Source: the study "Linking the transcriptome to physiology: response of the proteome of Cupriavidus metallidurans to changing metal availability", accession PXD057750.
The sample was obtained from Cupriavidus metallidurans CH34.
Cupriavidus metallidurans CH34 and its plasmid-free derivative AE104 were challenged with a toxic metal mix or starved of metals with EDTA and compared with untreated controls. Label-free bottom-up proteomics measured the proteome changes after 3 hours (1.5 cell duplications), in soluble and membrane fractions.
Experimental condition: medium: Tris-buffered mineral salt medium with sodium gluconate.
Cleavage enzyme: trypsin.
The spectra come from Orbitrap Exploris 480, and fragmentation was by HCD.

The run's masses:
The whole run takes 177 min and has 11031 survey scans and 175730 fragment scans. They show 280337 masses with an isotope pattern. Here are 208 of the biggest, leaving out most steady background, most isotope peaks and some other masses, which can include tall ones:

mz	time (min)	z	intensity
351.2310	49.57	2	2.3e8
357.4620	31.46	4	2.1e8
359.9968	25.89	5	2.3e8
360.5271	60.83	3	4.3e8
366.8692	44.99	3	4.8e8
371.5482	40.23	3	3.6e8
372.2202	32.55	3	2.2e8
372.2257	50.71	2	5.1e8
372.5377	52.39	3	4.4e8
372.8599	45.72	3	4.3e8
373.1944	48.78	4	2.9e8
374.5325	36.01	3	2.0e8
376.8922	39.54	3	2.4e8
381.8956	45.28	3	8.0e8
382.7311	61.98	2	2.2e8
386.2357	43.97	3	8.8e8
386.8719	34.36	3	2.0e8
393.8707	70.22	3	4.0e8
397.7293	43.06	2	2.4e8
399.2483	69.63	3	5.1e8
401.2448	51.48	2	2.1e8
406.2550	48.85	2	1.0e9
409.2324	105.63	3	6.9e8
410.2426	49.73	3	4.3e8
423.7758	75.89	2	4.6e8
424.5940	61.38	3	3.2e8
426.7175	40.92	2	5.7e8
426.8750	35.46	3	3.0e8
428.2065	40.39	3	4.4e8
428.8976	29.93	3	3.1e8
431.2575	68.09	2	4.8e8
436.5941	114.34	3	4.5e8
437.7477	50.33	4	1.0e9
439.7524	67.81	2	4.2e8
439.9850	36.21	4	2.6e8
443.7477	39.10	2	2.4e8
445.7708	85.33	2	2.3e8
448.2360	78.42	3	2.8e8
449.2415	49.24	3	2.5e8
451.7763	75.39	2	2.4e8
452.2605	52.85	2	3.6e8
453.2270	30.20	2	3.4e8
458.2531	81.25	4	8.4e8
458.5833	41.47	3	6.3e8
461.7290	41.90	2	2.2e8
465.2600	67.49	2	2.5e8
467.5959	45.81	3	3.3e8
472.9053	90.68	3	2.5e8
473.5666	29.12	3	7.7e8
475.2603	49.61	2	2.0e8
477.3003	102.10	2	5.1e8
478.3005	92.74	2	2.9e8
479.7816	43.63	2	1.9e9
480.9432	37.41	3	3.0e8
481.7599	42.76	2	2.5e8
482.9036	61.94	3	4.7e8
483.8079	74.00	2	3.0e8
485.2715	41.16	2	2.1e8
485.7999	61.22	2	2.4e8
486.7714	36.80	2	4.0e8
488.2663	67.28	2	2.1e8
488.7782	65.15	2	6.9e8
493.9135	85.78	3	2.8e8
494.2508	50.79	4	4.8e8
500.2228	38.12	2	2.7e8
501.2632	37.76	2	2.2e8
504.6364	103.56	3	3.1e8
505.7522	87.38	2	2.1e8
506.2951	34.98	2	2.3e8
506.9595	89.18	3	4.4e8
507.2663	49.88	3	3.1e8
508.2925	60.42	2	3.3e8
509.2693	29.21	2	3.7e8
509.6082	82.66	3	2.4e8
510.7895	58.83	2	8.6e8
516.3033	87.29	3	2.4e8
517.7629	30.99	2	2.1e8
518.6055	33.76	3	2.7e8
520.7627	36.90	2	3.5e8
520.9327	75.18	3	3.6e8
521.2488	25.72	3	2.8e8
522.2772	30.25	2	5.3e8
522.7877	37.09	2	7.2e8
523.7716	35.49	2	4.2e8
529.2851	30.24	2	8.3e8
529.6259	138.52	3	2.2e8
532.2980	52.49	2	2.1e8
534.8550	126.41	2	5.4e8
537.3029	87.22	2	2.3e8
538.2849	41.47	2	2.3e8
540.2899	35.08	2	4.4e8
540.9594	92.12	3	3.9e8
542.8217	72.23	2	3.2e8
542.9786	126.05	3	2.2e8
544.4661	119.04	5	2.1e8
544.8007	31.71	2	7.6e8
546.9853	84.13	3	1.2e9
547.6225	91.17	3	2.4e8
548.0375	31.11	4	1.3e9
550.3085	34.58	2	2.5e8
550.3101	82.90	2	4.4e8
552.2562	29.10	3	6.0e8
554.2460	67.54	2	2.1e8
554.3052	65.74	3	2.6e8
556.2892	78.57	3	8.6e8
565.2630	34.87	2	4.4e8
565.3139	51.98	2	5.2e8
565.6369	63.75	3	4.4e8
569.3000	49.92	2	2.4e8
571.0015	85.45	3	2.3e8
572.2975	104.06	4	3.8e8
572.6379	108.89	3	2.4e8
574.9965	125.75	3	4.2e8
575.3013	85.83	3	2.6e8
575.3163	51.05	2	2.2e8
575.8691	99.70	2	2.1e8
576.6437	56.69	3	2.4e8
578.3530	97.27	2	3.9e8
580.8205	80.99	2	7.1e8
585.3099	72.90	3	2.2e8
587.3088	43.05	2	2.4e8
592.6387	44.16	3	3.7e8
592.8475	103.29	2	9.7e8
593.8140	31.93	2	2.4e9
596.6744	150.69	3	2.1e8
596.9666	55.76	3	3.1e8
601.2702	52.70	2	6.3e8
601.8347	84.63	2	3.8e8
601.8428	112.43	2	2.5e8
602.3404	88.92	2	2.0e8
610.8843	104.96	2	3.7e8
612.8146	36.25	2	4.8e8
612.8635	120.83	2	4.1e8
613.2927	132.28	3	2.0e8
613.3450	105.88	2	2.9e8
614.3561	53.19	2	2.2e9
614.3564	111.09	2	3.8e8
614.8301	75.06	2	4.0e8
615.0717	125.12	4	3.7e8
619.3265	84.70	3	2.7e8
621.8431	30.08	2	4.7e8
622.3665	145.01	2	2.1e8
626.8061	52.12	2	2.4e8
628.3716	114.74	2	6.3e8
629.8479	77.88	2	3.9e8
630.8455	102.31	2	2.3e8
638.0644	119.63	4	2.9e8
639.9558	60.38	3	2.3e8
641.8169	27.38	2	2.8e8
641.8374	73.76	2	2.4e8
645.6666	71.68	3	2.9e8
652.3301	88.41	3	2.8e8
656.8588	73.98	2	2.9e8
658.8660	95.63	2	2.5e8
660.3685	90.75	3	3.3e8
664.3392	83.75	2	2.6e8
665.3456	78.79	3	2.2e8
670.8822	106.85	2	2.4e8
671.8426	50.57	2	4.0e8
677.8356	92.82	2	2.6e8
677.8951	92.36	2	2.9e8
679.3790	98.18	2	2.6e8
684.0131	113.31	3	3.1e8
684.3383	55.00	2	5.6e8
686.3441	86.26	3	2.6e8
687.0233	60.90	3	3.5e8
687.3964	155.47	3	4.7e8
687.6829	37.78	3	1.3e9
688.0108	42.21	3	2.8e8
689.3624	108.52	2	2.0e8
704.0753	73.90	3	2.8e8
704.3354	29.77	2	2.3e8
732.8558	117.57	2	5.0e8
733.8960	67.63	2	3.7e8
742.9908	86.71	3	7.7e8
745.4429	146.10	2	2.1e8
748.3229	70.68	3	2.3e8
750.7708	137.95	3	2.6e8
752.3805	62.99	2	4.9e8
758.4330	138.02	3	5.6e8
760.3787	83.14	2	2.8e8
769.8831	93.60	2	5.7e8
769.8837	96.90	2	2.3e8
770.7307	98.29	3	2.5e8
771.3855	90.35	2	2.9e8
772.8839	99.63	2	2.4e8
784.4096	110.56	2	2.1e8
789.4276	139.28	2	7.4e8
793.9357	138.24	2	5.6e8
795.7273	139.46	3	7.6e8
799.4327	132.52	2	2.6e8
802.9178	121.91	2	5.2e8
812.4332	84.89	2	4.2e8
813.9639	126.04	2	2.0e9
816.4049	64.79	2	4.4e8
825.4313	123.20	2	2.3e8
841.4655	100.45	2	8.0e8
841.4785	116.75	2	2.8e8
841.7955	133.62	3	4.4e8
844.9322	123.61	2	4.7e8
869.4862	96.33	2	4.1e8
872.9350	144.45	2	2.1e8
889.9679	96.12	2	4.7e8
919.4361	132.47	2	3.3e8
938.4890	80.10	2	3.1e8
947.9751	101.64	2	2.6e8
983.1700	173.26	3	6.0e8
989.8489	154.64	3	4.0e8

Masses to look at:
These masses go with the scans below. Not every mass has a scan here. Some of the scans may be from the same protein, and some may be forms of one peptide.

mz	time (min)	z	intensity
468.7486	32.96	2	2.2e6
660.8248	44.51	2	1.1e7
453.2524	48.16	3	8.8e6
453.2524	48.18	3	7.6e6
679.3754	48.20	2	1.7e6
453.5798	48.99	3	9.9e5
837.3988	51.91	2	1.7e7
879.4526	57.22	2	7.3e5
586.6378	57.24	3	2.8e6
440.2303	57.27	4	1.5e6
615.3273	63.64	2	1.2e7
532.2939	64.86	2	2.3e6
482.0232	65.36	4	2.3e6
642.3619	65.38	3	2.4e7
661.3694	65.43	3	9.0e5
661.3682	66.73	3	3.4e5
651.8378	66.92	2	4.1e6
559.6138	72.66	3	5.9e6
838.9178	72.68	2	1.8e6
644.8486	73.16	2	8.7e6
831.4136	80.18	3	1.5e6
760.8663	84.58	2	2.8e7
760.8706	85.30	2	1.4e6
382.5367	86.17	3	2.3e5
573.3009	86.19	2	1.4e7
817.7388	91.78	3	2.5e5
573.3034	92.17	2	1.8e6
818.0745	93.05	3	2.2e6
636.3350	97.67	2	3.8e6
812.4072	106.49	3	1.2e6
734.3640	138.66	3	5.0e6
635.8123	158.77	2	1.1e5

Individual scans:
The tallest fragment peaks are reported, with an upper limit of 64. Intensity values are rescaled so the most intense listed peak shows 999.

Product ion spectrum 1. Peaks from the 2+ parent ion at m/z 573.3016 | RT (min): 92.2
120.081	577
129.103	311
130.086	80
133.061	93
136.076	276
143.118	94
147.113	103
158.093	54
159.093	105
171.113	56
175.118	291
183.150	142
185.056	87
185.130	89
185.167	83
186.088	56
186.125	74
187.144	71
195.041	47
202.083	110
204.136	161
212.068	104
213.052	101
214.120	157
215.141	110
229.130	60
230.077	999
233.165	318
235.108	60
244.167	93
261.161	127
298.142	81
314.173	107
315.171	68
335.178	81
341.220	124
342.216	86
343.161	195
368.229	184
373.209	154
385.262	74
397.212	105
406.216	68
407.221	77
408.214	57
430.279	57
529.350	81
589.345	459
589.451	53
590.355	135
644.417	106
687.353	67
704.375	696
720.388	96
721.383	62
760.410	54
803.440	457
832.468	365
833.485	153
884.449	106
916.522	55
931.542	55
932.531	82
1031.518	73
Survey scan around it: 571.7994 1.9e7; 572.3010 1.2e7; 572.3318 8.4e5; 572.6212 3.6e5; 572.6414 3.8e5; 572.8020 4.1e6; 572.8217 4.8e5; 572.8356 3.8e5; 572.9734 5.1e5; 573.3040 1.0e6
Match: DNLVN[Deamidated]GFPLR
Reliability: 99%
From: Peptidase M16-like protein (Probable peptidase signal peptide protein) (Rmet_0283, Q1LRQ7)
Explained peaks: 230.077 [b2], 704.375 [y6], 120.081 [F immonium], 589.345 [y5], 803.440 [y7], 175.118 [y1], 343.161 [b3], 368.229 [y3-17], 202.083 [a2], 212.068 [b2-18], 213.052 [b2-17], 916.522 [y8], 158.093 [y1-17]

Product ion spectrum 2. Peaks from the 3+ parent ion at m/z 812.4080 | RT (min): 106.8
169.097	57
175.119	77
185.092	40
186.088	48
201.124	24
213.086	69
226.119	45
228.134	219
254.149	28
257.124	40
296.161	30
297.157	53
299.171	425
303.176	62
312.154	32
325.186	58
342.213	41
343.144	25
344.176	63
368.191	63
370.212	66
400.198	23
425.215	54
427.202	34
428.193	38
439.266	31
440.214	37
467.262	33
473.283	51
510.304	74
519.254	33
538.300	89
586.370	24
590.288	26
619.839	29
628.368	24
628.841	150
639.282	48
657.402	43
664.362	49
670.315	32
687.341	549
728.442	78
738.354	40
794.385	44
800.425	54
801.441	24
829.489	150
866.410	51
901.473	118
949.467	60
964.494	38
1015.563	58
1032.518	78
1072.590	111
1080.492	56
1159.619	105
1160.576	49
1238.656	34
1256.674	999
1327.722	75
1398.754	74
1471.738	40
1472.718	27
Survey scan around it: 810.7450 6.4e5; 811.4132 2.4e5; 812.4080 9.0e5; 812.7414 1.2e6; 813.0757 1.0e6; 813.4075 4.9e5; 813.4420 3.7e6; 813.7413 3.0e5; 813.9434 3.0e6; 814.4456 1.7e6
Match: GLPAGAAPPTMPDVQMTIPASEQR
Reliability: 99%
From: Peptidase M16-like protein (Probable peptidase signal peptide protein) (Rmet_0283, Q1LRQ7)
Explained peaks: 687.341 [y6], 901.473 [y8], 538.300 [b7], 1032.518 [y9], 175.119 [y1], 510.304 [a7], 344.176 [y6^2], 368.191 [internal PAGAA], 303.176 [y2], 949.467 [y17^2], 800.425 [y7], 297.157 [internal PAGA], 1160.576 [y10], 639.282 [internal PPTMPD], 226.119 [internal PAG], 1471.738 [y13], 964.494 [b11], 440.214 [internal PDVQ], 427.202 [internal PPTM], 519.254 [y4], 467.262 [b6], 670.315 [y6-17], 312.154 [internal PDV], 439.266 [a6], 296.161 [internal PPT], 590.288 [y5]

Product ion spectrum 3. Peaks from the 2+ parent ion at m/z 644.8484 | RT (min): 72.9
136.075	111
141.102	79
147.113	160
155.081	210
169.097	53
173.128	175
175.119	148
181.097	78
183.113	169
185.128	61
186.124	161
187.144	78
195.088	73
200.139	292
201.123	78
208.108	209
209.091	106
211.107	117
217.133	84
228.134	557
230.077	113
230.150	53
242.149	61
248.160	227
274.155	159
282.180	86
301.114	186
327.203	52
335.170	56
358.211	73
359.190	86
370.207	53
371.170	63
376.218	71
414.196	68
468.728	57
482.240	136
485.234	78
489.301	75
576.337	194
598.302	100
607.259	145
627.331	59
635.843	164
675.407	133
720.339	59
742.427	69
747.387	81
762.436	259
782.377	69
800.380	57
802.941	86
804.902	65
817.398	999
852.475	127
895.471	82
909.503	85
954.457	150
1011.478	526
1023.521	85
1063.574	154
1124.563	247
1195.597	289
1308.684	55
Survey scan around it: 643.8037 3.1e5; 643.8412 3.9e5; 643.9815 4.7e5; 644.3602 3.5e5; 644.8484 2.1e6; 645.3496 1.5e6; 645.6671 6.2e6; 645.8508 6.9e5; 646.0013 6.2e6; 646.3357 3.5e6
Match: QPGPFSVSLQTK
Reliability: 99%
From: Peptidase M16-like protein (Probable peptidase signal peptide protein) (Rmet_0283, Q1LRQ7)
Explained peaks: 762.436 [y7], 1124.563 [b11-18], 248.160 [y2], 208.108 [b2-18], 576.337 [y5], 635.843 [prec-18^2], 147.113 [y1], 1063.574 [y10], 675.407 [y6], 209.091 [b2-17], 359.190 [y3-17], 909.503 [y8], 1023.521 [b10-18], 895.471 [b9-18], 489.301 [y4], 358.211 [y3-18], 376.218 [y3], 782.377 [b8-18], 800.380 [b8], 230.150 [y2-18]

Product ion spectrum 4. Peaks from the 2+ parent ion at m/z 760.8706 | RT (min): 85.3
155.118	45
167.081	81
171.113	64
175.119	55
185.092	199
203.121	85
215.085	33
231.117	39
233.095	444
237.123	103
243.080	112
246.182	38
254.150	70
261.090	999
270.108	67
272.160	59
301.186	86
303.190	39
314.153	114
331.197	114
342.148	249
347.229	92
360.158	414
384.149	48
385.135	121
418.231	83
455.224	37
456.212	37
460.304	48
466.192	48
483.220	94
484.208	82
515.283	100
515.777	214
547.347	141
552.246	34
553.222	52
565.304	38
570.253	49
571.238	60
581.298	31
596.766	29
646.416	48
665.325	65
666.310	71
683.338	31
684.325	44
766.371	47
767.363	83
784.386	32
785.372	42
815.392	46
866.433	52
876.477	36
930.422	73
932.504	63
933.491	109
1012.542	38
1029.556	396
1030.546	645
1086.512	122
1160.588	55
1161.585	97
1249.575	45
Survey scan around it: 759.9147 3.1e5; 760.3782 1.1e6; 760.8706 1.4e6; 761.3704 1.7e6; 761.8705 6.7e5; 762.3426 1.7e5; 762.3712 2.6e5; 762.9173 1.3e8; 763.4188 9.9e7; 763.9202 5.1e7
Match: GLTYGVDSYFSPSK
Reliability: 90%
From: Peptidase M16-like protein (Probable peptidase signal peptide protein) (Rmet_0283, Q1LRQ7)
Explained peaks: 1086.512 [y10], 331.197 [y3], 418.231 [y4], 930.422 [y8], 254.150 [b3-18], 171.113 [b2], 272.160 [b3], 815.392 [y7], 1249.575 [y11], 565.304 [y5]
Probably co-isolated: EMVMPGDNVSITVK (2+, m/z 760.38): 246.182 [y2], 261.090 [b2], 347.229 [y3], 360.158 [b3], 547.347 [y5], 646.416 [y6], 932.504 [y9], 1029.556 [y10]

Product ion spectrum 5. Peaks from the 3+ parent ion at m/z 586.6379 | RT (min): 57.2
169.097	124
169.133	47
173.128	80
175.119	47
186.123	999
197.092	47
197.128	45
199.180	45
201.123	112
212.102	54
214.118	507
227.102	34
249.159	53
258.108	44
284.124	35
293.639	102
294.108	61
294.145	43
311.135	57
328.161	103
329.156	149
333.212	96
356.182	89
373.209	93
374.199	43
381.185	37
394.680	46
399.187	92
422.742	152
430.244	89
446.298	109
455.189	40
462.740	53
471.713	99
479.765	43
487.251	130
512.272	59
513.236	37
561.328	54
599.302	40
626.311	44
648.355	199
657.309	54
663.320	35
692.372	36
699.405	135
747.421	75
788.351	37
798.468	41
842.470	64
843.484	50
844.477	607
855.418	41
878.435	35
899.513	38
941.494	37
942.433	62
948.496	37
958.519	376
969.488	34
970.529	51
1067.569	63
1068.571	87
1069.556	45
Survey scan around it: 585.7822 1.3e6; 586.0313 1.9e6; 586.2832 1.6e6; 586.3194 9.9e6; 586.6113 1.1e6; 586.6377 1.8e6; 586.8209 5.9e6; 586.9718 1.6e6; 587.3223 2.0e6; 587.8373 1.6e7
Match: HVHPDAMATVIVGGPEK
Reliability: 99%
From: Peptidase M16-like protein (Probable peptidase signal peptide protein) (Rmet_0283, Q1LRQ7)
Explained peaks: 329.156 [b6^2], 699.405 [y7], 487.251 [y5], 293.639 [b5^2], 471.713 [b9-18^2], 373.209 [y3], 356.182 [b3-18], 942.433 [b9-18], 657.309 [b6], 394.680 [b7^2], 374.199 [b3], 798.468 [y8], 899.513 [y9], 788.351 [b7]
Probably co-isolated: NVNPVSDISVK (2+, m/z 586.32): 214.118 [b2], 328.161 [b3], 333.212 [y3], 446.298 [y4], 561.328 [y5], 648.355 [y6], 747.421 [y7], 844.477 [y8], 958.519 [y9]

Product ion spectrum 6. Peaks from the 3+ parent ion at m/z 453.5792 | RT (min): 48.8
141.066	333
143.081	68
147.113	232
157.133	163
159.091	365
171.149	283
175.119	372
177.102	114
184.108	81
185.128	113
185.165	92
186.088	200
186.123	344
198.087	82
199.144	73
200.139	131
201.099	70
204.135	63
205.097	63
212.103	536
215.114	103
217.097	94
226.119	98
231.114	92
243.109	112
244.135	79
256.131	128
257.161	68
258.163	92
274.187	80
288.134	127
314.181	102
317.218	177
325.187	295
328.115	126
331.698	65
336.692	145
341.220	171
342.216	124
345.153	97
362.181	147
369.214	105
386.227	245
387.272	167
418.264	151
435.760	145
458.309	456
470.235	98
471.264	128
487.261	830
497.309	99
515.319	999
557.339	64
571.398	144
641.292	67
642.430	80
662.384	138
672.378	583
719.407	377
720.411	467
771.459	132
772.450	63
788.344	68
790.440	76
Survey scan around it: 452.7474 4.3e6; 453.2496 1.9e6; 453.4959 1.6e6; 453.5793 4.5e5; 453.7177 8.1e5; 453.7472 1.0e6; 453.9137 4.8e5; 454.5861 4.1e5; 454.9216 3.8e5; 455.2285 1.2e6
Match: KEN[Deamidated]TNEALALVR
Reliability: 50%
Not ruled out: KENTN[Deamidated]EALALVR (35%)
From: Peptidase M16-like protein (Probable peptidase signal peptide protein) (Rmet_0283, Q1LRQ7)
Explained peaks (top candidate): 458.309 [y4], 175.119 [y1], 387.272 [y3], 571.398 [y5], 642.430 [y6], 274.187 [y2], 788.344 [b7], 257.161 [y2-17]

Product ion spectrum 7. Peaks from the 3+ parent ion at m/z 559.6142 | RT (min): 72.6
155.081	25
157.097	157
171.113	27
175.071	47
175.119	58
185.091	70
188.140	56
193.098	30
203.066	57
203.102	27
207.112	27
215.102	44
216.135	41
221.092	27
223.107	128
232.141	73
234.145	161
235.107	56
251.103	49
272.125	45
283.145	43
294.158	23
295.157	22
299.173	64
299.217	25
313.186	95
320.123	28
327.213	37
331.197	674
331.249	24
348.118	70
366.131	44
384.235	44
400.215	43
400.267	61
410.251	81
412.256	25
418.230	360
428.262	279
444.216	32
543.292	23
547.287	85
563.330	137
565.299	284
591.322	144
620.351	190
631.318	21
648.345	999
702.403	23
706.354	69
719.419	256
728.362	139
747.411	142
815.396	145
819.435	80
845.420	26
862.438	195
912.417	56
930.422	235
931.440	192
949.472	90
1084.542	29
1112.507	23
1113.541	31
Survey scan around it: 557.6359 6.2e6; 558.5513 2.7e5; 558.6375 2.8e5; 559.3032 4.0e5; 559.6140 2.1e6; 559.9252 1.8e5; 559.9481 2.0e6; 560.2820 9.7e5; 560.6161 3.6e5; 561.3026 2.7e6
Relative to scan 4, the neutral mass is about 156.09 Da heavier. Recurring here: that scan's y3, y4, y5, y7 and y8. Shifted by that mass: that scan's b2 to 327.213 (b3 here), b3 to 428.262 (b4 here).
Match: RGLTYGVDSYFSPSK
Reliability: 99%
From: Peptidase M16-like protein (Probable peptidase signal peptide protein) (Rmet_0283, Q1LRQ7)
Explained peaks: 648.345 [b6], 331.197 [y3], 418.230 [y4], 565.299 [y5], 428.262 [b4], 719.419 [a7], 930.422 [y8], 862.438 [b8], 620.351 [a6], 234.145 [y2], 157.097 [y3-18^2], 815.396 [y7], 591.322 [b5], 747.411 [b7], 728.362 [y6], 563.330 [a5], 223.107 [internal SY-28], 313.186 [y3-18], 949.472 [b9], 547.287 [y5-18], 410.251 [b4-18], 185.091 [internal SP], 348.118 [internal DSY-18], 400.267 [a4], 203.066 [internal DS], 235.107 [internal FS], 912.417 [y8-18], 251.103 [internal SY], 175.071 [internal DS-28], 272.125 [internal GVD], 366.131 [internal DSY], 215.102 [internal VD], 400.215 [y4-18], 216.135 [y2-18], 327.213 [b3], 193.098 [internal YG-28], 171.113 [internal GL], 207.112 [internal FS-28], 221.092 [internal YG], 845.420 [b8-17], 299.217 [a3], 631.318 [b6-17]

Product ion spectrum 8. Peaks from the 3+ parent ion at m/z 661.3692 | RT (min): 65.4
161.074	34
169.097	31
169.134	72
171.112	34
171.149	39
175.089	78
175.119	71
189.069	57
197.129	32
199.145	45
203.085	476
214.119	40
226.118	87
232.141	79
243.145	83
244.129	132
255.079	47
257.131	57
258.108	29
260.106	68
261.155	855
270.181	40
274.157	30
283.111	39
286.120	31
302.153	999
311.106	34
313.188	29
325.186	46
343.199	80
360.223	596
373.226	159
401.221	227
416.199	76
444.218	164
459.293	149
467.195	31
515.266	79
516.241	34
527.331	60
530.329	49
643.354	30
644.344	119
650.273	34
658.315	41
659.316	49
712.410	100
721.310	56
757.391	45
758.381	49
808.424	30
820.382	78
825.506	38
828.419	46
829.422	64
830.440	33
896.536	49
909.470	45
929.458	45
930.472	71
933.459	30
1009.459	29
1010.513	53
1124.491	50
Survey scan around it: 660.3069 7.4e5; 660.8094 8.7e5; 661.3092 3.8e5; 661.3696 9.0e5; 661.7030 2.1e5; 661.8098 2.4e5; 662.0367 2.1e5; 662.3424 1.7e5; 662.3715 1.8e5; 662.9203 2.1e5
Match: [Carbamidomethyl]-IPHPAQQASVALGQPAIAR
Reliability: 30%
From: Peptidase M16-like protein (Probable peptidase signal peptide protein) (Rmet_0283, Q1LRQ7), if the peptide is right
Explained peaks: 712.410 [y7], 175.119 [y1], 829.422 [b7], 527.331 [y5], 896.536 [y9], 825.506 [y8], 171.112 [b1]

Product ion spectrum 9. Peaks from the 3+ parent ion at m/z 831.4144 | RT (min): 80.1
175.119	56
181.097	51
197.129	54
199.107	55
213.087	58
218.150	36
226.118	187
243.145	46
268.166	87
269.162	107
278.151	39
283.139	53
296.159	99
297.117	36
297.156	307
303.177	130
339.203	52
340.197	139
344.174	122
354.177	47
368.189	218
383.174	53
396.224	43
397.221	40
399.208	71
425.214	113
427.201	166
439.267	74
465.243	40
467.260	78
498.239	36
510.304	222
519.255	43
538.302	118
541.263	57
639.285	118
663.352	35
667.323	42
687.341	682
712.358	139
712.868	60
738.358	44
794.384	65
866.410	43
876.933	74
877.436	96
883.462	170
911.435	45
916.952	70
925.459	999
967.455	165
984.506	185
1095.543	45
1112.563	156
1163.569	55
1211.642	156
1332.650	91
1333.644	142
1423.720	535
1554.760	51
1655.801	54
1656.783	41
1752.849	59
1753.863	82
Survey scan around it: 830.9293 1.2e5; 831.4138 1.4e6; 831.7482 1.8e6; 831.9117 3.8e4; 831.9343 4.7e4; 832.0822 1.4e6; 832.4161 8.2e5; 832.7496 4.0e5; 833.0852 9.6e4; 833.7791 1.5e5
Match: none found

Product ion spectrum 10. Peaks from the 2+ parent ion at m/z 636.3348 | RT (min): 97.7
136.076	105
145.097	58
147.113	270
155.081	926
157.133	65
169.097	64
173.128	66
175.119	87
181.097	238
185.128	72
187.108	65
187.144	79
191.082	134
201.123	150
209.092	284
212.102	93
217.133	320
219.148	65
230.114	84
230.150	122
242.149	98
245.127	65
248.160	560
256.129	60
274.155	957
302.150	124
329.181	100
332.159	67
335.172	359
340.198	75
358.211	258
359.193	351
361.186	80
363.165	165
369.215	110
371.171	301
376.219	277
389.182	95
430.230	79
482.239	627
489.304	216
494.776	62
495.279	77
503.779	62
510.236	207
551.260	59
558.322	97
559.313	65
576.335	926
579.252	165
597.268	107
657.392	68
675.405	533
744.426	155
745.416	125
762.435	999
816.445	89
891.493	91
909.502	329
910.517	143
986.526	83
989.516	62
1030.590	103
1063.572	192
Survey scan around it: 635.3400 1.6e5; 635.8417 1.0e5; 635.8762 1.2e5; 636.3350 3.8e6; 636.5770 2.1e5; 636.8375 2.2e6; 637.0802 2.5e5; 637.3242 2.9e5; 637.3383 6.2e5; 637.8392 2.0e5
Against scan 3, the neutral mass is about 17.03 Da lighter. The peaks in common include that scan's y2, y3, y4, y5, y6, y7, y8 and y10.
Match: [Gln->pyro-Glu]-QPGPFSVSLQTK
Reliability: 99%
From: Peptidase M16-like protein (Probable peptidase signal peptide protein) (Rmet_0283, Q1LRQ7)
Explained peaks: 762.435 [y7], 155.081 [internal PG], 576.335 [y5], 482.239 [a5], 248.160 [y2], 675.405 [y6], 335.172 [a4], 359.193 [y3-17], 909.502 [y8], 217.133 [internal PF-28], 209.092 [b2], 376.219 [y3], 147.113 [y1], 358.211 [y3-18], 181.097 [a2], 489.304 [y4], 510.236 [b5], 1063.572 [y10], 579.252 [b6-18], 363.165 [b4], 744.426 [y7-18], 201.123 [internal SL], 191.082 [b2-18], 745.416 [y7-17], 302.150 [internal GPF], 230.150 [y2-18], 597.268 [b6], 329.181 [internal SLQ], 242.149 [internal LQ], 558.322 [y5-18], 389.182 [internal GPFS], 212.102 [internal QT-18], 891.493 [y8-18], 230.114 [internal QT], 430.230 [internal SLQT], 495.279 [y9-18^2+i], 657.392 [y6-18], 332.159 [internal PFS], 173.128 [internal SL-28], 245.127 [internal PF], 559.313 [y5-17], 187.108 [internal SV], 169.097 [internal SV-18], 494.776 [y9-18^2], 503.779 [y9^2]

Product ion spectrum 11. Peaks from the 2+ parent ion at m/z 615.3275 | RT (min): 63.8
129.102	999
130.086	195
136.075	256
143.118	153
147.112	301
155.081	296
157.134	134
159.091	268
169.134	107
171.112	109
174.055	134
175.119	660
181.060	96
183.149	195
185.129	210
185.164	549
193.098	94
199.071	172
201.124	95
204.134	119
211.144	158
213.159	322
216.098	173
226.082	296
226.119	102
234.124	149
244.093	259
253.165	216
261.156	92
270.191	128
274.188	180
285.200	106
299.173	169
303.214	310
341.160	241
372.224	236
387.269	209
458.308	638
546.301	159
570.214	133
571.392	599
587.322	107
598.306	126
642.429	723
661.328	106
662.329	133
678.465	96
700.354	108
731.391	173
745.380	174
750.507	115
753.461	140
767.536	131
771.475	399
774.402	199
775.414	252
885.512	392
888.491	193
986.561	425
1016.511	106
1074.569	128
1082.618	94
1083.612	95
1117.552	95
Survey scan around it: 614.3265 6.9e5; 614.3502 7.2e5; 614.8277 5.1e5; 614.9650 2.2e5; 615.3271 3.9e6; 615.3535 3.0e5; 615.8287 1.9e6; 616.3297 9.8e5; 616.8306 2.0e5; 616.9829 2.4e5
Match: ENTNEALALVR
Reliability: 99%
From: Peptidase M16-like protein (Probable peptidase signal peptide protein) (Rmet_0283, Q1LRQ7)
Explained peaks: 642.429 [y6], 175.119 [y1], 458.308 [y4], 571.392 [y5], 986.561 [y9], 771.475 [y7], 885.512 [y8], 226.082 [b2-18], 244.093 [b2], 387.269 [y3], 274.188 [y2], 216.098 [a2], 753.461 [y7-18], 570.214 [b5-18]

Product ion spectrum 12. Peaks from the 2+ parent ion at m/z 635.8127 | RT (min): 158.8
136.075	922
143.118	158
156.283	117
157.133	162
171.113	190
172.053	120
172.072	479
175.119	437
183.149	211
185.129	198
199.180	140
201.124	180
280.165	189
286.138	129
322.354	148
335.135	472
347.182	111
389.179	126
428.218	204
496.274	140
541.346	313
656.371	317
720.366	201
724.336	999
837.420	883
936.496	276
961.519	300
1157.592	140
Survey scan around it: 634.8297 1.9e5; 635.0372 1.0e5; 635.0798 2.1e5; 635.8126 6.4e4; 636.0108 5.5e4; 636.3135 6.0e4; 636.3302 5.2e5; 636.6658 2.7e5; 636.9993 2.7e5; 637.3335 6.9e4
Match: GNYVLGGGGFSSR
Reliability: 90%
From: Peptidase M16-like protein (Probable peptidase signal peptide protein) (Rmet_0283, Q1LRQ7)
Explained peaks: 724.336 [y8], 136.075 [Y immonium], 837.420 [y9], 172.072 [b2], 335.135 [b3], 175.119 [y1], 936.496 [y10], 171.113 [internal LG], 143.118 [internal LG-28]

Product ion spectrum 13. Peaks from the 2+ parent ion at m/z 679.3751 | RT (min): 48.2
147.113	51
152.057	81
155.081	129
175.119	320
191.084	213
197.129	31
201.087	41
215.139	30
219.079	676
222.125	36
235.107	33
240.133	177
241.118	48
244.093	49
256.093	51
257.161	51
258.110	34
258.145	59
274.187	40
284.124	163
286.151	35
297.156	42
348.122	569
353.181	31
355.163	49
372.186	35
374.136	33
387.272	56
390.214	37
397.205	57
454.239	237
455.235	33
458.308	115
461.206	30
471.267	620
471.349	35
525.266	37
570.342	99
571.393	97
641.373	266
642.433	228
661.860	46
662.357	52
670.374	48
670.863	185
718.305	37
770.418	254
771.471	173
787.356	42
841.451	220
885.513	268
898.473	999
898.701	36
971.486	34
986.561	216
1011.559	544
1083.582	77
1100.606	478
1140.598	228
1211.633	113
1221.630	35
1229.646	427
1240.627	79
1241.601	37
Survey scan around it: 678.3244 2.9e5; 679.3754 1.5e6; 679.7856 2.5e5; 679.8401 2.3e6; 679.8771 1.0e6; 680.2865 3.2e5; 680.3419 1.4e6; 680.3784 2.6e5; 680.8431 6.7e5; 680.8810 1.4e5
Compared with scan 11, the neutral mass is about 128.10 Da heavier. Recurring here: scan 11's y2, y3, y4, y5, y6, y7, y8 and y9. Shifted by that mass: that scan's b2 to 372.186 (b3 here).
Match: KENTNEALALVR
Reliability: 99%
From: Peptidase M16-like protein (Probable peptidase signal peptide protein) (Rmet_0283, Q1LRQ7)
Explained peaks: 1100.606 [y10], 1229.646 [y11], 175.119 [y1], 885.513 [y8], 642.433 [y6], 986.561 [y9], 670.863 [prec-17^2], 240.133 [b2-18], 771.471 [y7], 458.308 [y4], 1211.633 [y11-18], 571.393 [y5], 1083.582 [y10-17], 258.145 [b2], 387.272 [y3], 257.161 [y2-17], 355.163 [b3-17], 241.118 [b2-17], 670.374 [prec-18^2], 787.356 [b7], 274.187 [y2], 372.186 [b3], 971.486 [b9]
Probably co-isolated: M[Oxidation]AELGAEAVPAQR (2+, m/z 679.84): 219.079 [b2], 348.122 [b3], 461.206 [b4], 471.267 [y4], 641.373 [y6], 718.305 [b7], 770.418 [y7], 841.451 [y8], 898.473 [y9], 1011.559 [y10], 1140.598 [y11]

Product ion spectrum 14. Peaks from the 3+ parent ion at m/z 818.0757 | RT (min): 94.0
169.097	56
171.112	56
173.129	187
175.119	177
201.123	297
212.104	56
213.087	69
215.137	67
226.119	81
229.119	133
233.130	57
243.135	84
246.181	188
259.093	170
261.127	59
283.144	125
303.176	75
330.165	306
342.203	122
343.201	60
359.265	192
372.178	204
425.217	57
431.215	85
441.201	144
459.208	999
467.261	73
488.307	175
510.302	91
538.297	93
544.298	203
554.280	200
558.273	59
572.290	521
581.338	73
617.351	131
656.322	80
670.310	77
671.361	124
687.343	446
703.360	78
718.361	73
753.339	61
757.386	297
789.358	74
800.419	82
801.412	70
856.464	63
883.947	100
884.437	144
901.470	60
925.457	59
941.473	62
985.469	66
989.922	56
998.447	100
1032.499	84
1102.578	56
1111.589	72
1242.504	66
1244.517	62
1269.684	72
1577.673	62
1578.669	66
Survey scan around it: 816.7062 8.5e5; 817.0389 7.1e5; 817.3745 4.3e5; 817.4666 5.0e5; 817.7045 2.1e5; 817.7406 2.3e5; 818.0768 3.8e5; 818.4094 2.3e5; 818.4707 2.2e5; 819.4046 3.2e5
Match: GLPAGAAPPTM[Oxidation]PDVQMTIPASEQR isolated at M+1
Reliability: 70%
Not ruled out: GLPAGAAPPTMPDVQM[Oxidation]TIPASEQR isolated at M+1 (15%)
From: Peptidase M16-like protein (Probable peptidase signal peptide protein) (Rmet_0283, Q1LRQ7)
Explained peaks (top candidate): 687.343 [y6], 175.119 [y1], 884.437 [y8-17], 538.297 [b7], 510.302 [a7], 1032.499 [y9], 800.419 [y7], 226.119 [internal PAG], 670.310 [y6-17], 303.176 [y2], 467.261 [b6], 901.470 [y8], 171.112 [b2]

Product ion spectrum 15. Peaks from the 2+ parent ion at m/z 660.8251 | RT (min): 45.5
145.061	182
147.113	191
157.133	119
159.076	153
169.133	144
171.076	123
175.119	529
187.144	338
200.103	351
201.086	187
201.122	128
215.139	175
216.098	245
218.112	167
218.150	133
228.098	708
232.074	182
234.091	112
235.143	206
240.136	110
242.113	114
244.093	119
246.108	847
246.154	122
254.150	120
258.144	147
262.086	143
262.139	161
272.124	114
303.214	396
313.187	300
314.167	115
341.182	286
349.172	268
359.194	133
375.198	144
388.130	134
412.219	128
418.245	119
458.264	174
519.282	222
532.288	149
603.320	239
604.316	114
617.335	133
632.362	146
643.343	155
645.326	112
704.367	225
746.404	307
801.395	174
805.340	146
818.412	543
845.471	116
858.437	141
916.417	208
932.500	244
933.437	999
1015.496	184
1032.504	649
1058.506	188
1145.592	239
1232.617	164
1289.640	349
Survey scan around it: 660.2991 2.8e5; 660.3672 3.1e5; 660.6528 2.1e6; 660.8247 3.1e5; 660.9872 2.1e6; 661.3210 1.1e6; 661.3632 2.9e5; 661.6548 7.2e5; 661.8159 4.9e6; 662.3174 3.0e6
Match: YVAEGPTDAELR
Reliability: 90%
From: Peptidase M16-like protein (Probable peptidase signal peptide protein) (Rmet_0283, Q1LRQ7)
Explained peaks: 175.119 [y1], 603.320 [y5], 704.367 [y6], 235.143 [a2], 1058.506 [y10], 801.395 [y7], 858.437 [y8]
Probably co-isolated: NEM[Oxidation]SVNIGISDK (2+, m/z 661.82): 147.113 [y1], 244.093 [b2], 262.139 [y2], 349.172 [y3], 519.282 [y5], 632.362 [y6], 746.404 [y7], 845.471 [y8]

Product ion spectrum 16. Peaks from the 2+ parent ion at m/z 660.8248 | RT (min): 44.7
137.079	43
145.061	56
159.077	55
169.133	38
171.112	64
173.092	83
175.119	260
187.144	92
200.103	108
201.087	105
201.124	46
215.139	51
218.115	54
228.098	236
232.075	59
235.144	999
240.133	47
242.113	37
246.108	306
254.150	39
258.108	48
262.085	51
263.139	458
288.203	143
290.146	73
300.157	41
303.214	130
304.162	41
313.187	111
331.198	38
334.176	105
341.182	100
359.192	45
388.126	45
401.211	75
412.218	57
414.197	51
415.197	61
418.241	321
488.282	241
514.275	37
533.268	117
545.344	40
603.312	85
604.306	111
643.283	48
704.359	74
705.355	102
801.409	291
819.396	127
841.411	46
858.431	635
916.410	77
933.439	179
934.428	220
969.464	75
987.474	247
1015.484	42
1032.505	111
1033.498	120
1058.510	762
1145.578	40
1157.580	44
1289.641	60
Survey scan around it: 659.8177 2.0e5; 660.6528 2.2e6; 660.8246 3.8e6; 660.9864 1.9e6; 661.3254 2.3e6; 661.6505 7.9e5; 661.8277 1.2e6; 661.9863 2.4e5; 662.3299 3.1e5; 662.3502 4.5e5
The same precursor as scan 15. Recurring here: scan 15's y1, y5, y6, y7, y8 and y10.
Match: YVAEGPTDAELR
Reliability: 99%
From: Peptidase M16-like protein (Probable peptidase signal peptide protein) (Rmet_0283, Q1LRQ7)
Explained peaks: 235.144 [a2], 1058.510 [y10], 858.431 [y8], 263.139 [b2], 801.409 [y7], 175.119 [y1], 987.474 [y9], 488.282 [y4], 288.203 [y2], 334.176 [b3], 201.087 [internal AE], 603.312 [y5], 173.092 [internal AE-28], 969.464 [y9-18], 401.211 [y7^2], 704.359 [y6], 171.112 [internal VA], 258.108 [internal AEG], 841.411 [y8-17], 1157.580 [y11], 300.157 [internal VAE]

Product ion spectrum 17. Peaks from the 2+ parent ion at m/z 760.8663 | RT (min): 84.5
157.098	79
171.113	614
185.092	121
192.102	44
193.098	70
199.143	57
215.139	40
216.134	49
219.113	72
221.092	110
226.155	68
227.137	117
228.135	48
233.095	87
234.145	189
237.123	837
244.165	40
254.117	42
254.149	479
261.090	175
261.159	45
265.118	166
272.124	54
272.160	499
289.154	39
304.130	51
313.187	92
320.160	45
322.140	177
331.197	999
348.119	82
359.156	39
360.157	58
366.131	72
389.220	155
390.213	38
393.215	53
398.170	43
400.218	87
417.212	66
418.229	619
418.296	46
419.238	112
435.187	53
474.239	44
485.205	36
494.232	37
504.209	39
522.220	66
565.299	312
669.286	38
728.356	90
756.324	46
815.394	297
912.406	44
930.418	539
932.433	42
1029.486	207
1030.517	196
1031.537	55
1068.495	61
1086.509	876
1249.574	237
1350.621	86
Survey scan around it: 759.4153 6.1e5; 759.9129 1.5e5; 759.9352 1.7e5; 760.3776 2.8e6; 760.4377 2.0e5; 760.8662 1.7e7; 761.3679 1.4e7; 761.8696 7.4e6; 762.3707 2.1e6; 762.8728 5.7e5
Same precursor as scan 4. The peaks in common include scan 4's b3, y3, y4, y5, y7, y8, y10 and y11.
Match: GLTYGVDSYFSPSK
Reliability: 99%
From: Peptidase M16-like protein (Probable peptidase signal peptide protein) (Rmet_0283, Q1LRQ7)
Explained peaks: 331.197 [y3], 1086.509 [y10], 237.123 [internal TY-28], 418.229 [y4], 171.113 [b2], 930.418 [y8], 272.160 [b3], 254.149 [b3-18], 565.299 [y5], 815.394 [y7], 1249.574 [y11], 1029.486 [y9], 234.145 [y2], 322.140 [internal TYG], 265.118 [internal TY], 185.092 [internal SP], 221.092 [internal YG], 313.187 [y3-18], 728.356 [y6], 400.218 [y4-18], 1350.621 [y12], 348.119 [internal DSY-18], 157.098 [internal GV], 366.131 [internal DSY], 193.098 [internal YG-28], 417.212 [b4-18], 1068.495 [y10-18], 272.124 [internal GVD], 435.187 [internal YGVD], 304.130 [internal TYG-18], 216.134 [y2-18], 320.160 [internal YGV], 474.239 [b5-18], 912.406 [y8-18], 398.170 [internal SYF], 215.139 [internal LT], 244.165 [a3], 359.156 [internal GVDS], 485.205 [internal SYFS]

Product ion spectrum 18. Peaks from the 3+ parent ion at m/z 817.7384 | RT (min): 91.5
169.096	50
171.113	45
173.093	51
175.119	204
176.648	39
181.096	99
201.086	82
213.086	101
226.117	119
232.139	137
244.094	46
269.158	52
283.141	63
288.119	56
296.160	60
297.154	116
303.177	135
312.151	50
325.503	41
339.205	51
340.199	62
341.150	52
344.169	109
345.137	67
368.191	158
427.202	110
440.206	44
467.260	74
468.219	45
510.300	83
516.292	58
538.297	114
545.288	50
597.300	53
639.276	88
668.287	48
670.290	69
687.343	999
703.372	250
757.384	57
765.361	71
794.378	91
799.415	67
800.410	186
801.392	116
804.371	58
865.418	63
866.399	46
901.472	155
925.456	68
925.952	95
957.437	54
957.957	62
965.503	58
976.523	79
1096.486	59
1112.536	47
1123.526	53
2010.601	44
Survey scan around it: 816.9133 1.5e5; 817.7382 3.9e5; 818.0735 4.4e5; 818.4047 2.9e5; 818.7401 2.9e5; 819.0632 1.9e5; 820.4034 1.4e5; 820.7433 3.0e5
Against scan 2, this peptide measures about 15.99 Da heavier. The peaks in common include that scan's b6, b7, y1, y2, y6, y6^2, y7 and y8.
Match: GLPAGAAPPTMPDVQM[Oxidation]TIPASEQR
Reliability: 50%
Not ruled out: GLPAGAAPPTM[Oxidation]PDVQMTIPASEQR (35%)
From: Peptidase M16-like protein (Probable peptidase signal peptide protein) (Rmet_0283, Q1LRQ7)
Explained peaks (top candidate): 687.343 [y6], 175.119 [y1], 800.410 [y7], 368.191 [internal PAGAA], 901.472 [y8], 303.177 [y2], 226.117 [internal PAG], 297.154 [internal PAGA], 538.297 [b7], 427.202 [internal PPTM], 344.169 [y6^2], 639.276 [internal PPTMPD], 510.300 [a7], 467.260 [b6], 345.137 [internal SEQ], 296.160 [internal PPT], 288.119 [internal ASE], 339.205 [b4], 171.113 [b2]

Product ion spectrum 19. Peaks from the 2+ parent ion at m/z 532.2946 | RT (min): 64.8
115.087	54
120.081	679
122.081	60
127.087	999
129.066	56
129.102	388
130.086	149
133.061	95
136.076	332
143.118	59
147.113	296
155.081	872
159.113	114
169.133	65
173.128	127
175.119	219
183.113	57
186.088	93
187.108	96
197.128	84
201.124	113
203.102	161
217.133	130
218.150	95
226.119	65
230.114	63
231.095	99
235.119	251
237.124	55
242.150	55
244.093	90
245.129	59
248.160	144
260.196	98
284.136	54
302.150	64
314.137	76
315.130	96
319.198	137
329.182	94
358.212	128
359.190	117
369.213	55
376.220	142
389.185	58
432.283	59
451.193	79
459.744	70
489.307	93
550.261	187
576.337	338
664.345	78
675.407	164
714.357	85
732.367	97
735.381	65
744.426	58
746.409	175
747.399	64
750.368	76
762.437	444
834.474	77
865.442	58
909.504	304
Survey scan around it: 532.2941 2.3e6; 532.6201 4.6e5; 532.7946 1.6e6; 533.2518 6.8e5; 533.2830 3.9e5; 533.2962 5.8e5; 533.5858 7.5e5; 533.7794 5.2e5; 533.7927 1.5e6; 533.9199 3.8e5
Relative to scan 3, this peptide measures about 225.11 Da lighter. Recurring here: that scan's y1, y2, y3, y4, y5, y6, y7 and y8.
Match: GPFSVSLQTK
Reliability: 99%
From: Peptidase M16-like protein (Probable peptidase signal peptide protein) (Rmet_0283, Q1LRQ7)
Explained peaks: 127.087 [a2], 155.081 [b2], 120.081 [F immonium], 762.437 [y7], 129.102 [y1-18], 576.337 [y5], 909.504 [y8], 147.113 [y1], 675.407 [y6], 130.086 [y1-17], 248.160 [y2], 376.220 [y3], 217.133 [internal PF-28], 358.212 [y3-18], 173.128 [internal SL-28], 359.190 [y3-17], 159.113 [internal SV-28], 201.124 [internal SL], 187.108 [internal SV], 329.182 [internal SLQ], 489.307 [y4], 302.150 [b3], 230.114 [internal QT], 245.129 [internal PF], 744.426 [y7-18], 389.185 [b4], 183.113 [internal SL-18], 242.150 [internal LQ], 284.136 [b3-18]

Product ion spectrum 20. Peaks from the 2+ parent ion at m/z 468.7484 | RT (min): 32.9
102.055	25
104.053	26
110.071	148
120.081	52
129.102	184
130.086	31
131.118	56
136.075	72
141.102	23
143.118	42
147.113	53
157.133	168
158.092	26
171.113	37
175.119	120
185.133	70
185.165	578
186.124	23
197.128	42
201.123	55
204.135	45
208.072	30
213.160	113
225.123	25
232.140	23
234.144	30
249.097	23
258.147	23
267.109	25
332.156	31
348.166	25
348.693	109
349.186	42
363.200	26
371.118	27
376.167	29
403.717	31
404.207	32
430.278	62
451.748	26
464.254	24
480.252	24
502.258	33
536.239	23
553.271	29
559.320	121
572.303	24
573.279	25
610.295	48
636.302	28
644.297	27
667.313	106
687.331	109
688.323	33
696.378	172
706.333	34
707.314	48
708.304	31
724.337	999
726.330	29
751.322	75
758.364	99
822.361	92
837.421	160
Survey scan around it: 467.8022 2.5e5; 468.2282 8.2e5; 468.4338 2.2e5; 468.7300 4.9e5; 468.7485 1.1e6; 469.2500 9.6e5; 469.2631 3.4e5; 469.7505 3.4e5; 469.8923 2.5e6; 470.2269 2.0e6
Compared with scan 12, the neutral mass is about 334.13 Da lighter. Shared peaks include scan 12's y1, y8 and y9.
Match: VLGGGGFSSR
Reliability: 99%
From: Peptidase M16-like protein (Probable peptidase signal peptide protein) (Rmet_0283, Q1LRQ7)
Explained peaks: 724.337 [y8], 185.165 [a2], 837.421 [y9], 175.119 [y1], 213.160 [b2], 667.313 [y7], 120.081 [F immonium], 610.295 [y6], 707.314 [y8-17], 349.186 [y3], 143.118 [internal LG-28], 171.113 [internal LG], 706.333 [y8-18], 332.156 [y3-17], 553.271 [y5], 158.092 [y1-17]

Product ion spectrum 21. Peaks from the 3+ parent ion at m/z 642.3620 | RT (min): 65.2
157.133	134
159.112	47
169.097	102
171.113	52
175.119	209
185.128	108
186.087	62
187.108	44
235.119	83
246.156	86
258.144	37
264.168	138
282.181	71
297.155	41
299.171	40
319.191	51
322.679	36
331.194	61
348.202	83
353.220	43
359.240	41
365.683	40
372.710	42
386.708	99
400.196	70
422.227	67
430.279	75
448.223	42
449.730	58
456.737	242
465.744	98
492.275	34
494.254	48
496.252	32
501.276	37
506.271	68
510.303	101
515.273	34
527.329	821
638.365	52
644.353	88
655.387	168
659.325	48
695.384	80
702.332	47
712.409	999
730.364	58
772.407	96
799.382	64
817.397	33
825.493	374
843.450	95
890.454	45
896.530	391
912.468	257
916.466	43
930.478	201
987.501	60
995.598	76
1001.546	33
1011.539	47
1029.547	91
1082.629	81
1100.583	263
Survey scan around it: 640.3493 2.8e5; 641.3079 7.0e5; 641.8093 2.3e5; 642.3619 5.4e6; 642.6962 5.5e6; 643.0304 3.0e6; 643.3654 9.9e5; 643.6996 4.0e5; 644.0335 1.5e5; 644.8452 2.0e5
Match: IPHPAQQASVALGQPAIAR
Reliability: 99%
From: Peptidase M16-like protein (Probable peptidase signal peptide protein) (Rmet_0283, Q1LRQ7)
Explained peaks: 712.409 [y7], 527.329 [y5], 896.530 [y9], 825.493 [y8], 1100.583 [b11], 912.468 [b9-18], 456.737 [b9-18^2], 175.119 [y1], 930.478 [b9], 655.387 [y6], 264.168 [y5^2], 157.133 [internal AL-28], 185.128 [internal AL], 169.097 [internal PA], 510.303 [y5-17], 386.708 [b7^2], 465.744 [b9^2], 772.407 [b7], 843.450 [b8], 1029.547 [b10], 644.353 [b6], 246.156 [y2], 235.119 [internal PH], 348.202 [b3], 1082.629 [y11], 695.384 [y7-17], 995.598 [y10], 430.279 [y4], 282.181 [internal PAI], 506.271 [b10-18^2], 422.227 [b8^2], 186.087 [internal GQ], 171.113 [internal VA], 638.365 [y6-17], 659.325 [internal PHPAQQ], 159.112 [internal SV-28], 1011.539 [b10-18], 187.108 [internal SV], 353.220 [internal PAIA], 297.155 [internal PAQ], 359.240 [y3], 299.171 [internal LGQ], 258.144 [internal ASV], 322.679 [b6^2], 515.273 [b10^2], 1001.546 [a10], 496.252 [internal PAQQA]

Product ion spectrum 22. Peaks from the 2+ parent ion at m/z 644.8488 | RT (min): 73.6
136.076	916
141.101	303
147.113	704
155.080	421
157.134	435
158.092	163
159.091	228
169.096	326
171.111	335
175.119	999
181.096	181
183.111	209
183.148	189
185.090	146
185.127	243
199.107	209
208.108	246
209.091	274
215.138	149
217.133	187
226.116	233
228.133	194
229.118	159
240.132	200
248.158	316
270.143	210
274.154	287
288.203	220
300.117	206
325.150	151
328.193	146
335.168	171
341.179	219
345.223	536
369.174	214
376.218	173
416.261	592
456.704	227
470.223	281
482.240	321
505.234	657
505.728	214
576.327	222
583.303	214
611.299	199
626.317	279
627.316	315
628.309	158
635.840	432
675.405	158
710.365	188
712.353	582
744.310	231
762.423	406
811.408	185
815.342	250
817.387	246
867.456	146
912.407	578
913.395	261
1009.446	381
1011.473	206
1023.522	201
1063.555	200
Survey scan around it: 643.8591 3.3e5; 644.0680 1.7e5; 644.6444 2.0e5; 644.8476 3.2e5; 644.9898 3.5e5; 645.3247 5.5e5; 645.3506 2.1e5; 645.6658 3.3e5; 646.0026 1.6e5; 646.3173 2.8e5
The same precursor as scan 3. The peaks in common include that scan's y1, y2, y3, y5, y6, y7 and y10.
Match: QPGPFSVSLQTK
Reliability: 99%
From: Peptidase M16-like protein (Probable peptidase signal peptide protein) (Rmet_0283, Q1LRQ7)
Explained peaks: 147.113 [y1], 635.840 [prec-18^2], 762.423 [y7], 248.158 [y2], 209.091 [b2-17], 208.108 [b2-18], 226.116 [b2], 576.327 [y5], 1023.522 [b10-18], 1063.555 [y10], 376.218 [y3], 675.405 [y6]

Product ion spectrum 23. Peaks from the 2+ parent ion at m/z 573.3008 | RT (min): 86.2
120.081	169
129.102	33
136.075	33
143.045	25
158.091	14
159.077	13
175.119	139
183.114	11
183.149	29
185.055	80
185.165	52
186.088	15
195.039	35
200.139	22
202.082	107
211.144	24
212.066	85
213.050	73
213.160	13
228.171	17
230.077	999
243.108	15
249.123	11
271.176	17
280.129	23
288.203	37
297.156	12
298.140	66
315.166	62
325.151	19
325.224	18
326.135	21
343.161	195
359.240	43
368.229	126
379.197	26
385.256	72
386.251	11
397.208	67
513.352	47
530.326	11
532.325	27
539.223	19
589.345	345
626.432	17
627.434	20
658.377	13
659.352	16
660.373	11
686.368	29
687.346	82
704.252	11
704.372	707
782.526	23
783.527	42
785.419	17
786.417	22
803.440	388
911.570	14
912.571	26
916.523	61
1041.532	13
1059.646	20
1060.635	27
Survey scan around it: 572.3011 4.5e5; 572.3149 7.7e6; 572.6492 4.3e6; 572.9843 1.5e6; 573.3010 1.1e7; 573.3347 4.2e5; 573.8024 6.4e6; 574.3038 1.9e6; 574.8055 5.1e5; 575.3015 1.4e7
The same precursor as scan 1, but 6 min earlier. Recurring here: that scan's b2, b3, y1, y5, y6, y7 and y8.
Match: DNLVN[Deamidated]GFPLR
Reliability: 99%
From: Peptidase M16-like protein (Probable peptidase signal peptide protein) (Rmet_0283, Q1LRQ7)
Explained peaks: 230.077 [b2], 704.372 [y6], 803.440 [y7], 589.345 [y5], 343.161 [b3], 120.081 [F immonium], 175.119 [y1], 368.229 [y3-17], 202.082 [a2], 212.066 [b2-18], 687.346 [y6-17], 213.050 [b2-17], 385.256 [y3], 315.166 [a3], 916.523 [y8], 185.165 [internal LV-28], 288.203 [y2], 183.149 [internal PL-28], 532.325 [y4], 211.144 [internal PL], 786.417 [y7-17], 326.135 [b3-17], 325.151 [b3-18], 271.176 [y2-17], 158.091 [y1-17], 213.160 [internal LV]

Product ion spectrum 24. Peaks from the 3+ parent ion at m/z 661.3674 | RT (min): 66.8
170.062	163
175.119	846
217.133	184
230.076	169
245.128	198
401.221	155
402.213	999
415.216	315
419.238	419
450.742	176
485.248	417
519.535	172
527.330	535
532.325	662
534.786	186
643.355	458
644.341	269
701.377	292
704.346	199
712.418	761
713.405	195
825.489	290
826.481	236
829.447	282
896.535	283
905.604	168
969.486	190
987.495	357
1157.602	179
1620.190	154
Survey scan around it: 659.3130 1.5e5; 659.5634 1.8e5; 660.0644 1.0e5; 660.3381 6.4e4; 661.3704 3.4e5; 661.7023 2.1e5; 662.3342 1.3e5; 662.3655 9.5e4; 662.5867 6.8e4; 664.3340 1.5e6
Match: IPH[Carbamidomethyl]PAQQASVALGQPAIAR
Reliability: 45%
Not ruled out: [Carbamidomethyl]-IPHPAQQASVALGQPAIAR (20%)
From: Peptidase M16-like protein (Probable peptidase signal peptide protein) (Rmet_0283, Q1LRQ7), if the peptide is right
Explained peaks (top candidate): 175.119 [y1], 712.418 [y7], 527.330 [y5], 485.248 [b9-18^2], 987.495 [b9], 415.216 [b7^2], 701.377 [b6], 825.489 [y8], 896.535 [y9], 829.447 [b7], 969.486 [b9-18], 534.786 [b10-18^2], 1157.602 [b11], 450.742 [b8^2]

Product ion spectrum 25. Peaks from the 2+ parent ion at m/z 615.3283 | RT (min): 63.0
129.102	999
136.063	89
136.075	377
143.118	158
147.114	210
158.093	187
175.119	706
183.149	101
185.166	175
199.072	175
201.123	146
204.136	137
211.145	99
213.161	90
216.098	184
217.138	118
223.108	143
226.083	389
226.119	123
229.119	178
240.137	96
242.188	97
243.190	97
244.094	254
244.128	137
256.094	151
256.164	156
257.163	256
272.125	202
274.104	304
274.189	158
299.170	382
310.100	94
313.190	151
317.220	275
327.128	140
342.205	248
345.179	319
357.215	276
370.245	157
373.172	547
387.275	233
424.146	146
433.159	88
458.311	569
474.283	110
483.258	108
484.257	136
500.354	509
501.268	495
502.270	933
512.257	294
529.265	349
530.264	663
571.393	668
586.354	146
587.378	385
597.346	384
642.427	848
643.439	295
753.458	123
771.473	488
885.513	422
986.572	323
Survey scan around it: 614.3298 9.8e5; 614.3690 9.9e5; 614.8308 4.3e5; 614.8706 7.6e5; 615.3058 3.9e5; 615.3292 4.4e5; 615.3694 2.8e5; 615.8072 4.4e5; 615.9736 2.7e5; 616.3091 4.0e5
Same precursor as scan 11. Shared peaks include scan 11's y2, y3, y4, y5, y6, y7, y8 and y9.
Match: ENTNEALALVR
Reliability: 99%
From: Peptidase M16-like protein (Probable peptidase signal peptide protein) (Rmet_0283, Q1LRQ7)
Explained peaks: 642.427 [y6], 175.119 [y1], 571.393 [y5], 458.311 [y4], 771.473 [y7], 885.513 [y8], 226.083 [b2-18], 986.572 [y9], 257.163 [y2-17], 244.094 [b2], 387.275 [y3], 158.093 [y1-17], 216.098 [a2], 274.189 [y2], 370.245 [y3-17], 256.164 [internal ALA], 327.128 [b3-18], 753.458 [y7-18]

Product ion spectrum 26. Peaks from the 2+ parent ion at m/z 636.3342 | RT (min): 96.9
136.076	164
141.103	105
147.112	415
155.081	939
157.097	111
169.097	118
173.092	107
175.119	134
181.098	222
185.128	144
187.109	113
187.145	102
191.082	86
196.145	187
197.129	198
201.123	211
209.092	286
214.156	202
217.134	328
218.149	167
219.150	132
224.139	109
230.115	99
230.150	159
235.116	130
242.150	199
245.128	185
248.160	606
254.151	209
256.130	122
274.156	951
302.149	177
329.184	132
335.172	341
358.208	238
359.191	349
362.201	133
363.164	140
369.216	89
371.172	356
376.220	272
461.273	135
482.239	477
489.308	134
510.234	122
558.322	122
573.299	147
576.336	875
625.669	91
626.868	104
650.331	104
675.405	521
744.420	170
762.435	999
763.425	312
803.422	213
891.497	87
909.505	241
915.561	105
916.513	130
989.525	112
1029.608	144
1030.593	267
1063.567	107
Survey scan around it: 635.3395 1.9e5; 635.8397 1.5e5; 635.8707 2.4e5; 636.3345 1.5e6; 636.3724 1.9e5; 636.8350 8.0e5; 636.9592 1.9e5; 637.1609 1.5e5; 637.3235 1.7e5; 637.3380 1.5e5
The same precursor as scan 10. The peaks in common include that scan's y2, y3, y4, y5, y6, y7, y8 and y10.
Match: [Gln->pyro-Glu]-QPGPFSVSLQTK
Reliability: 99%
From: Peptidase M16-like protein (Probable peptidase signal peptide protein) (Rmet_0283, Q1LRQ7)
Explained peaks: 762.435 [y7], 155.081 [internal PG], 576.336 [y5], 248.160 [y2], 675.405 [y6], 482.239 [a5], 147.112 [y1], 359.191 [y3-17], 335.172 [a4], 217.134 [internal PF-28], 209.092 [b2], 376.220 [y3], 909.505 [y8], 358.208 [y3-18], 181.098 [a2], 201.123 [internal SL], 214.156 [internal LQ-28], 242.150 [internal LQ], 245.128 [internal PF], 302.149 [internal GPF], 744.420 [y7-18], 230.150 [y2-18], 363.164 [b4], 489.308 [y4], 329.184 [internal SLQ], 510.234 [b5], 558.322 [y5-18], 169.097 [internal SV-18], 187.109 [internal SV], 989.525 [y9-17], 1063.567 [y10], 230.115 [internal QT], 891.497 [y8-18], 191.082 [b2-18]

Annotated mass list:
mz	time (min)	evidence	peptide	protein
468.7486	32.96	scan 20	VLGGGGFSSR	Peptidase M16-like protein (Probable peptidase signal peptide protein) (Q1LRQ7)
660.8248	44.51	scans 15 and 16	YVAEGPTDAELR	Peptidase M16-like protein (Probable peptidase signal peptide protein) (Q1LRQ7)
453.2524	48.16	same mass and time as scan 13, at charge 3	KENTNEALALVR	Peptidase M16-like protein (Probable peptidase signal peptide protein) (Q1LRQ7)
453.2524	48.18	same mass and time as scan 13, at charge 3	KENTNEALALVR	Peptidase M16-like protein (Probable peptidase signal peptide protein) (Q1LRQ7)
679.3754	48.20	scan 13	KENTNEALALVR	Peptidase M16-like protein (Probable peptidase signal peptide protein) (Q1LRQ7)
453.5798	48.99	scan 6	KEN[Deamidated]TNEALALVR (site uncertain)	Peptidase M16-like protein (Probable peptidase signal peptide protein) (Q1LRQ7)
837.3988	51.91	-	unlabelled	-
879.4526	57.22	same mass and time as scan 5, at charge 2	HVHPDAMATVIVGGPEK	Peptidase M16-like protein (Probable peptidase signal peptide protein) (Q1LRQ7)
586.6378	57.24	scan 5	HVHPDAMATVIVGGPEK	Peptidase M16-like protein (Probable peptidase signal peptide protein) (Q1LRQ7)
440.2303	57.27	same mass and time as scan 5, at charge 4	HVHPDAMATVIVGGPEK	Peptidase M16-like protein (Probable peptidase signal peptide protein) (Q1LRQ7)
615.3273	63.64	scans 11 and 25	ENTNEALALVR	Peptidase M16-like protein (Probable peptidase signal peptide protein) (Q1LRQ7)
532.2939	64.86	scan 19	GPFSVSLQTK	Peptidase M16-like protein (Probable peptidase signal peptide protein) (Q1LRQ7)
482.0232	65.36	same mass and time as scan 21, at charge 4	IPHPAQQASVALGQPAIAR	Peptidase M16-like protein (Probable peptidase signal peptide protein) (Q1LRQ7)
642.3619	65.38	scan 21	IPHPAQQASVALGQPAIAR	Peptidase M16-like protein (Probable peptidase signal peptide protein) (Q1LRQ7)
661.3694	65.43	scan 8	[Carbamidomethyl]-IPHPAQQASVALGQPAIAR (only a guess)	Peptidase M16-like protein (Probable peptidase signal peptide protein) (Q1LRQ7), if the peptide is right
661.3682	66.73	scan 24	IPH[Carbamidomethyl]PAQQASVALGQPAIAR (only a guess)	Peptidase M16-like protein (Probable peptidase signal peptide protein) (Q1LRQ7), if the peptide is right
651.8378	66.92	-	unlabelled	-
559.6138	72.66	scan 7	RGLTYGVDSYFSPSK	Peptidase M16-like protein (Probable peptidase signal peptide protein) (Q1LRQ7)
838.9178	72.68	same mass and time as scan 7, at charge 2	RGLTYGVDSYFSPSK	Peptidase M16-like protein (Probable peptidase signal peptide protein) (Q1LRQ7)
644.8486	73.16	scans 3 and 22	QPGPFSVSLQTK	Peptidase M16-like protein (Probable peptidase signal peptide protein) (Q1LRQ7)
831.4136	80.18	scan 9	unlabelled	-
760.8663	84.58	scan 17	GLTYGVDSYFSPSK	Peptidase M16-like protein (Probable peptidase signal peptide protein) (Q1LRQ7)
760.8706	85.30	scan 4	GLTYGVDSYFSPSK	Peptidase M16-like protein (Probable peptidase signal peptide protein) (Q1LRQ7)
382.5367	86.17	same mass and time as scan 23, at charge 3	DNLVN[Deamidated]GFPLR	Peptidase M16-like protein (Probable peptidase signal peptide protein) (Q1LRQ7)
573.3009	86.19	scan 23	DNLVN[Deamidated]GFPLR	Peptidase M16-like protein (Probable peptidase signal peptide protein) (Q1LRQ7)
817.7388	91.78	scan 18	GLPAGAAPPTMPDVQM[Oxidation]TIPASEQR (site uncertain)	Peptidase M16-like protein (Probable peptidase signal peptide protein) (Q1LRQ7)
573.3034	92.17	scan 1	DNLVN[Deamidated]GFPLR	Peptidase M16-like protein (Probable peptidase signal peptide protein) (Q1LRQ7)
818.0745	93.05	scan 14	GLPAGAAPPTM[Oxidation]PDVQMTIPASEQR isolated at M+1 (site uncertain)	Peptidase M16-like protein (Probable peptidase signal peptide protein) (Q1LRQ7)
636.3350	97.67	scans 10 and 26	[Gln->pyro-Glu]-QPGPFSVSLQTK	Peptidase M16-like protein (Probable peptidase signal peptide protein) (Q1LRQ7)
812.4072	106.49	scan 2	GLPAGAAPPTMPDVQMTIPASEQR	Peptidase M16-like protein (Probable peptidase signal peptide protein) (Q1LRQ7)
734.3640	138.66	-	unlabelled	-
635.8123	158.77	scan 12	GNYVLGGGGFSSR	Peptidase M16-like protein (Probable peptidase signal peptide protein) (Q1LRQ7)

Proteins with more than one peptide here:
- Scans 1, 2, 3, 4, 5, 6, 7, 10, 11, 12, 13, 14, 15, 16, 17, 18, 19, 20, 21, 22, 23, 25 and 26: 13 peptides of Peptidase M16-like protein (Probable peptidase signal peptide protein) (Rmet_0283, Q1LRQ7). These scans cover residues 250-292, 303-315, 324-362, 368-379, 383-392 and 438-454 of its 454 residues. Scans 8 and 24 may belong here too.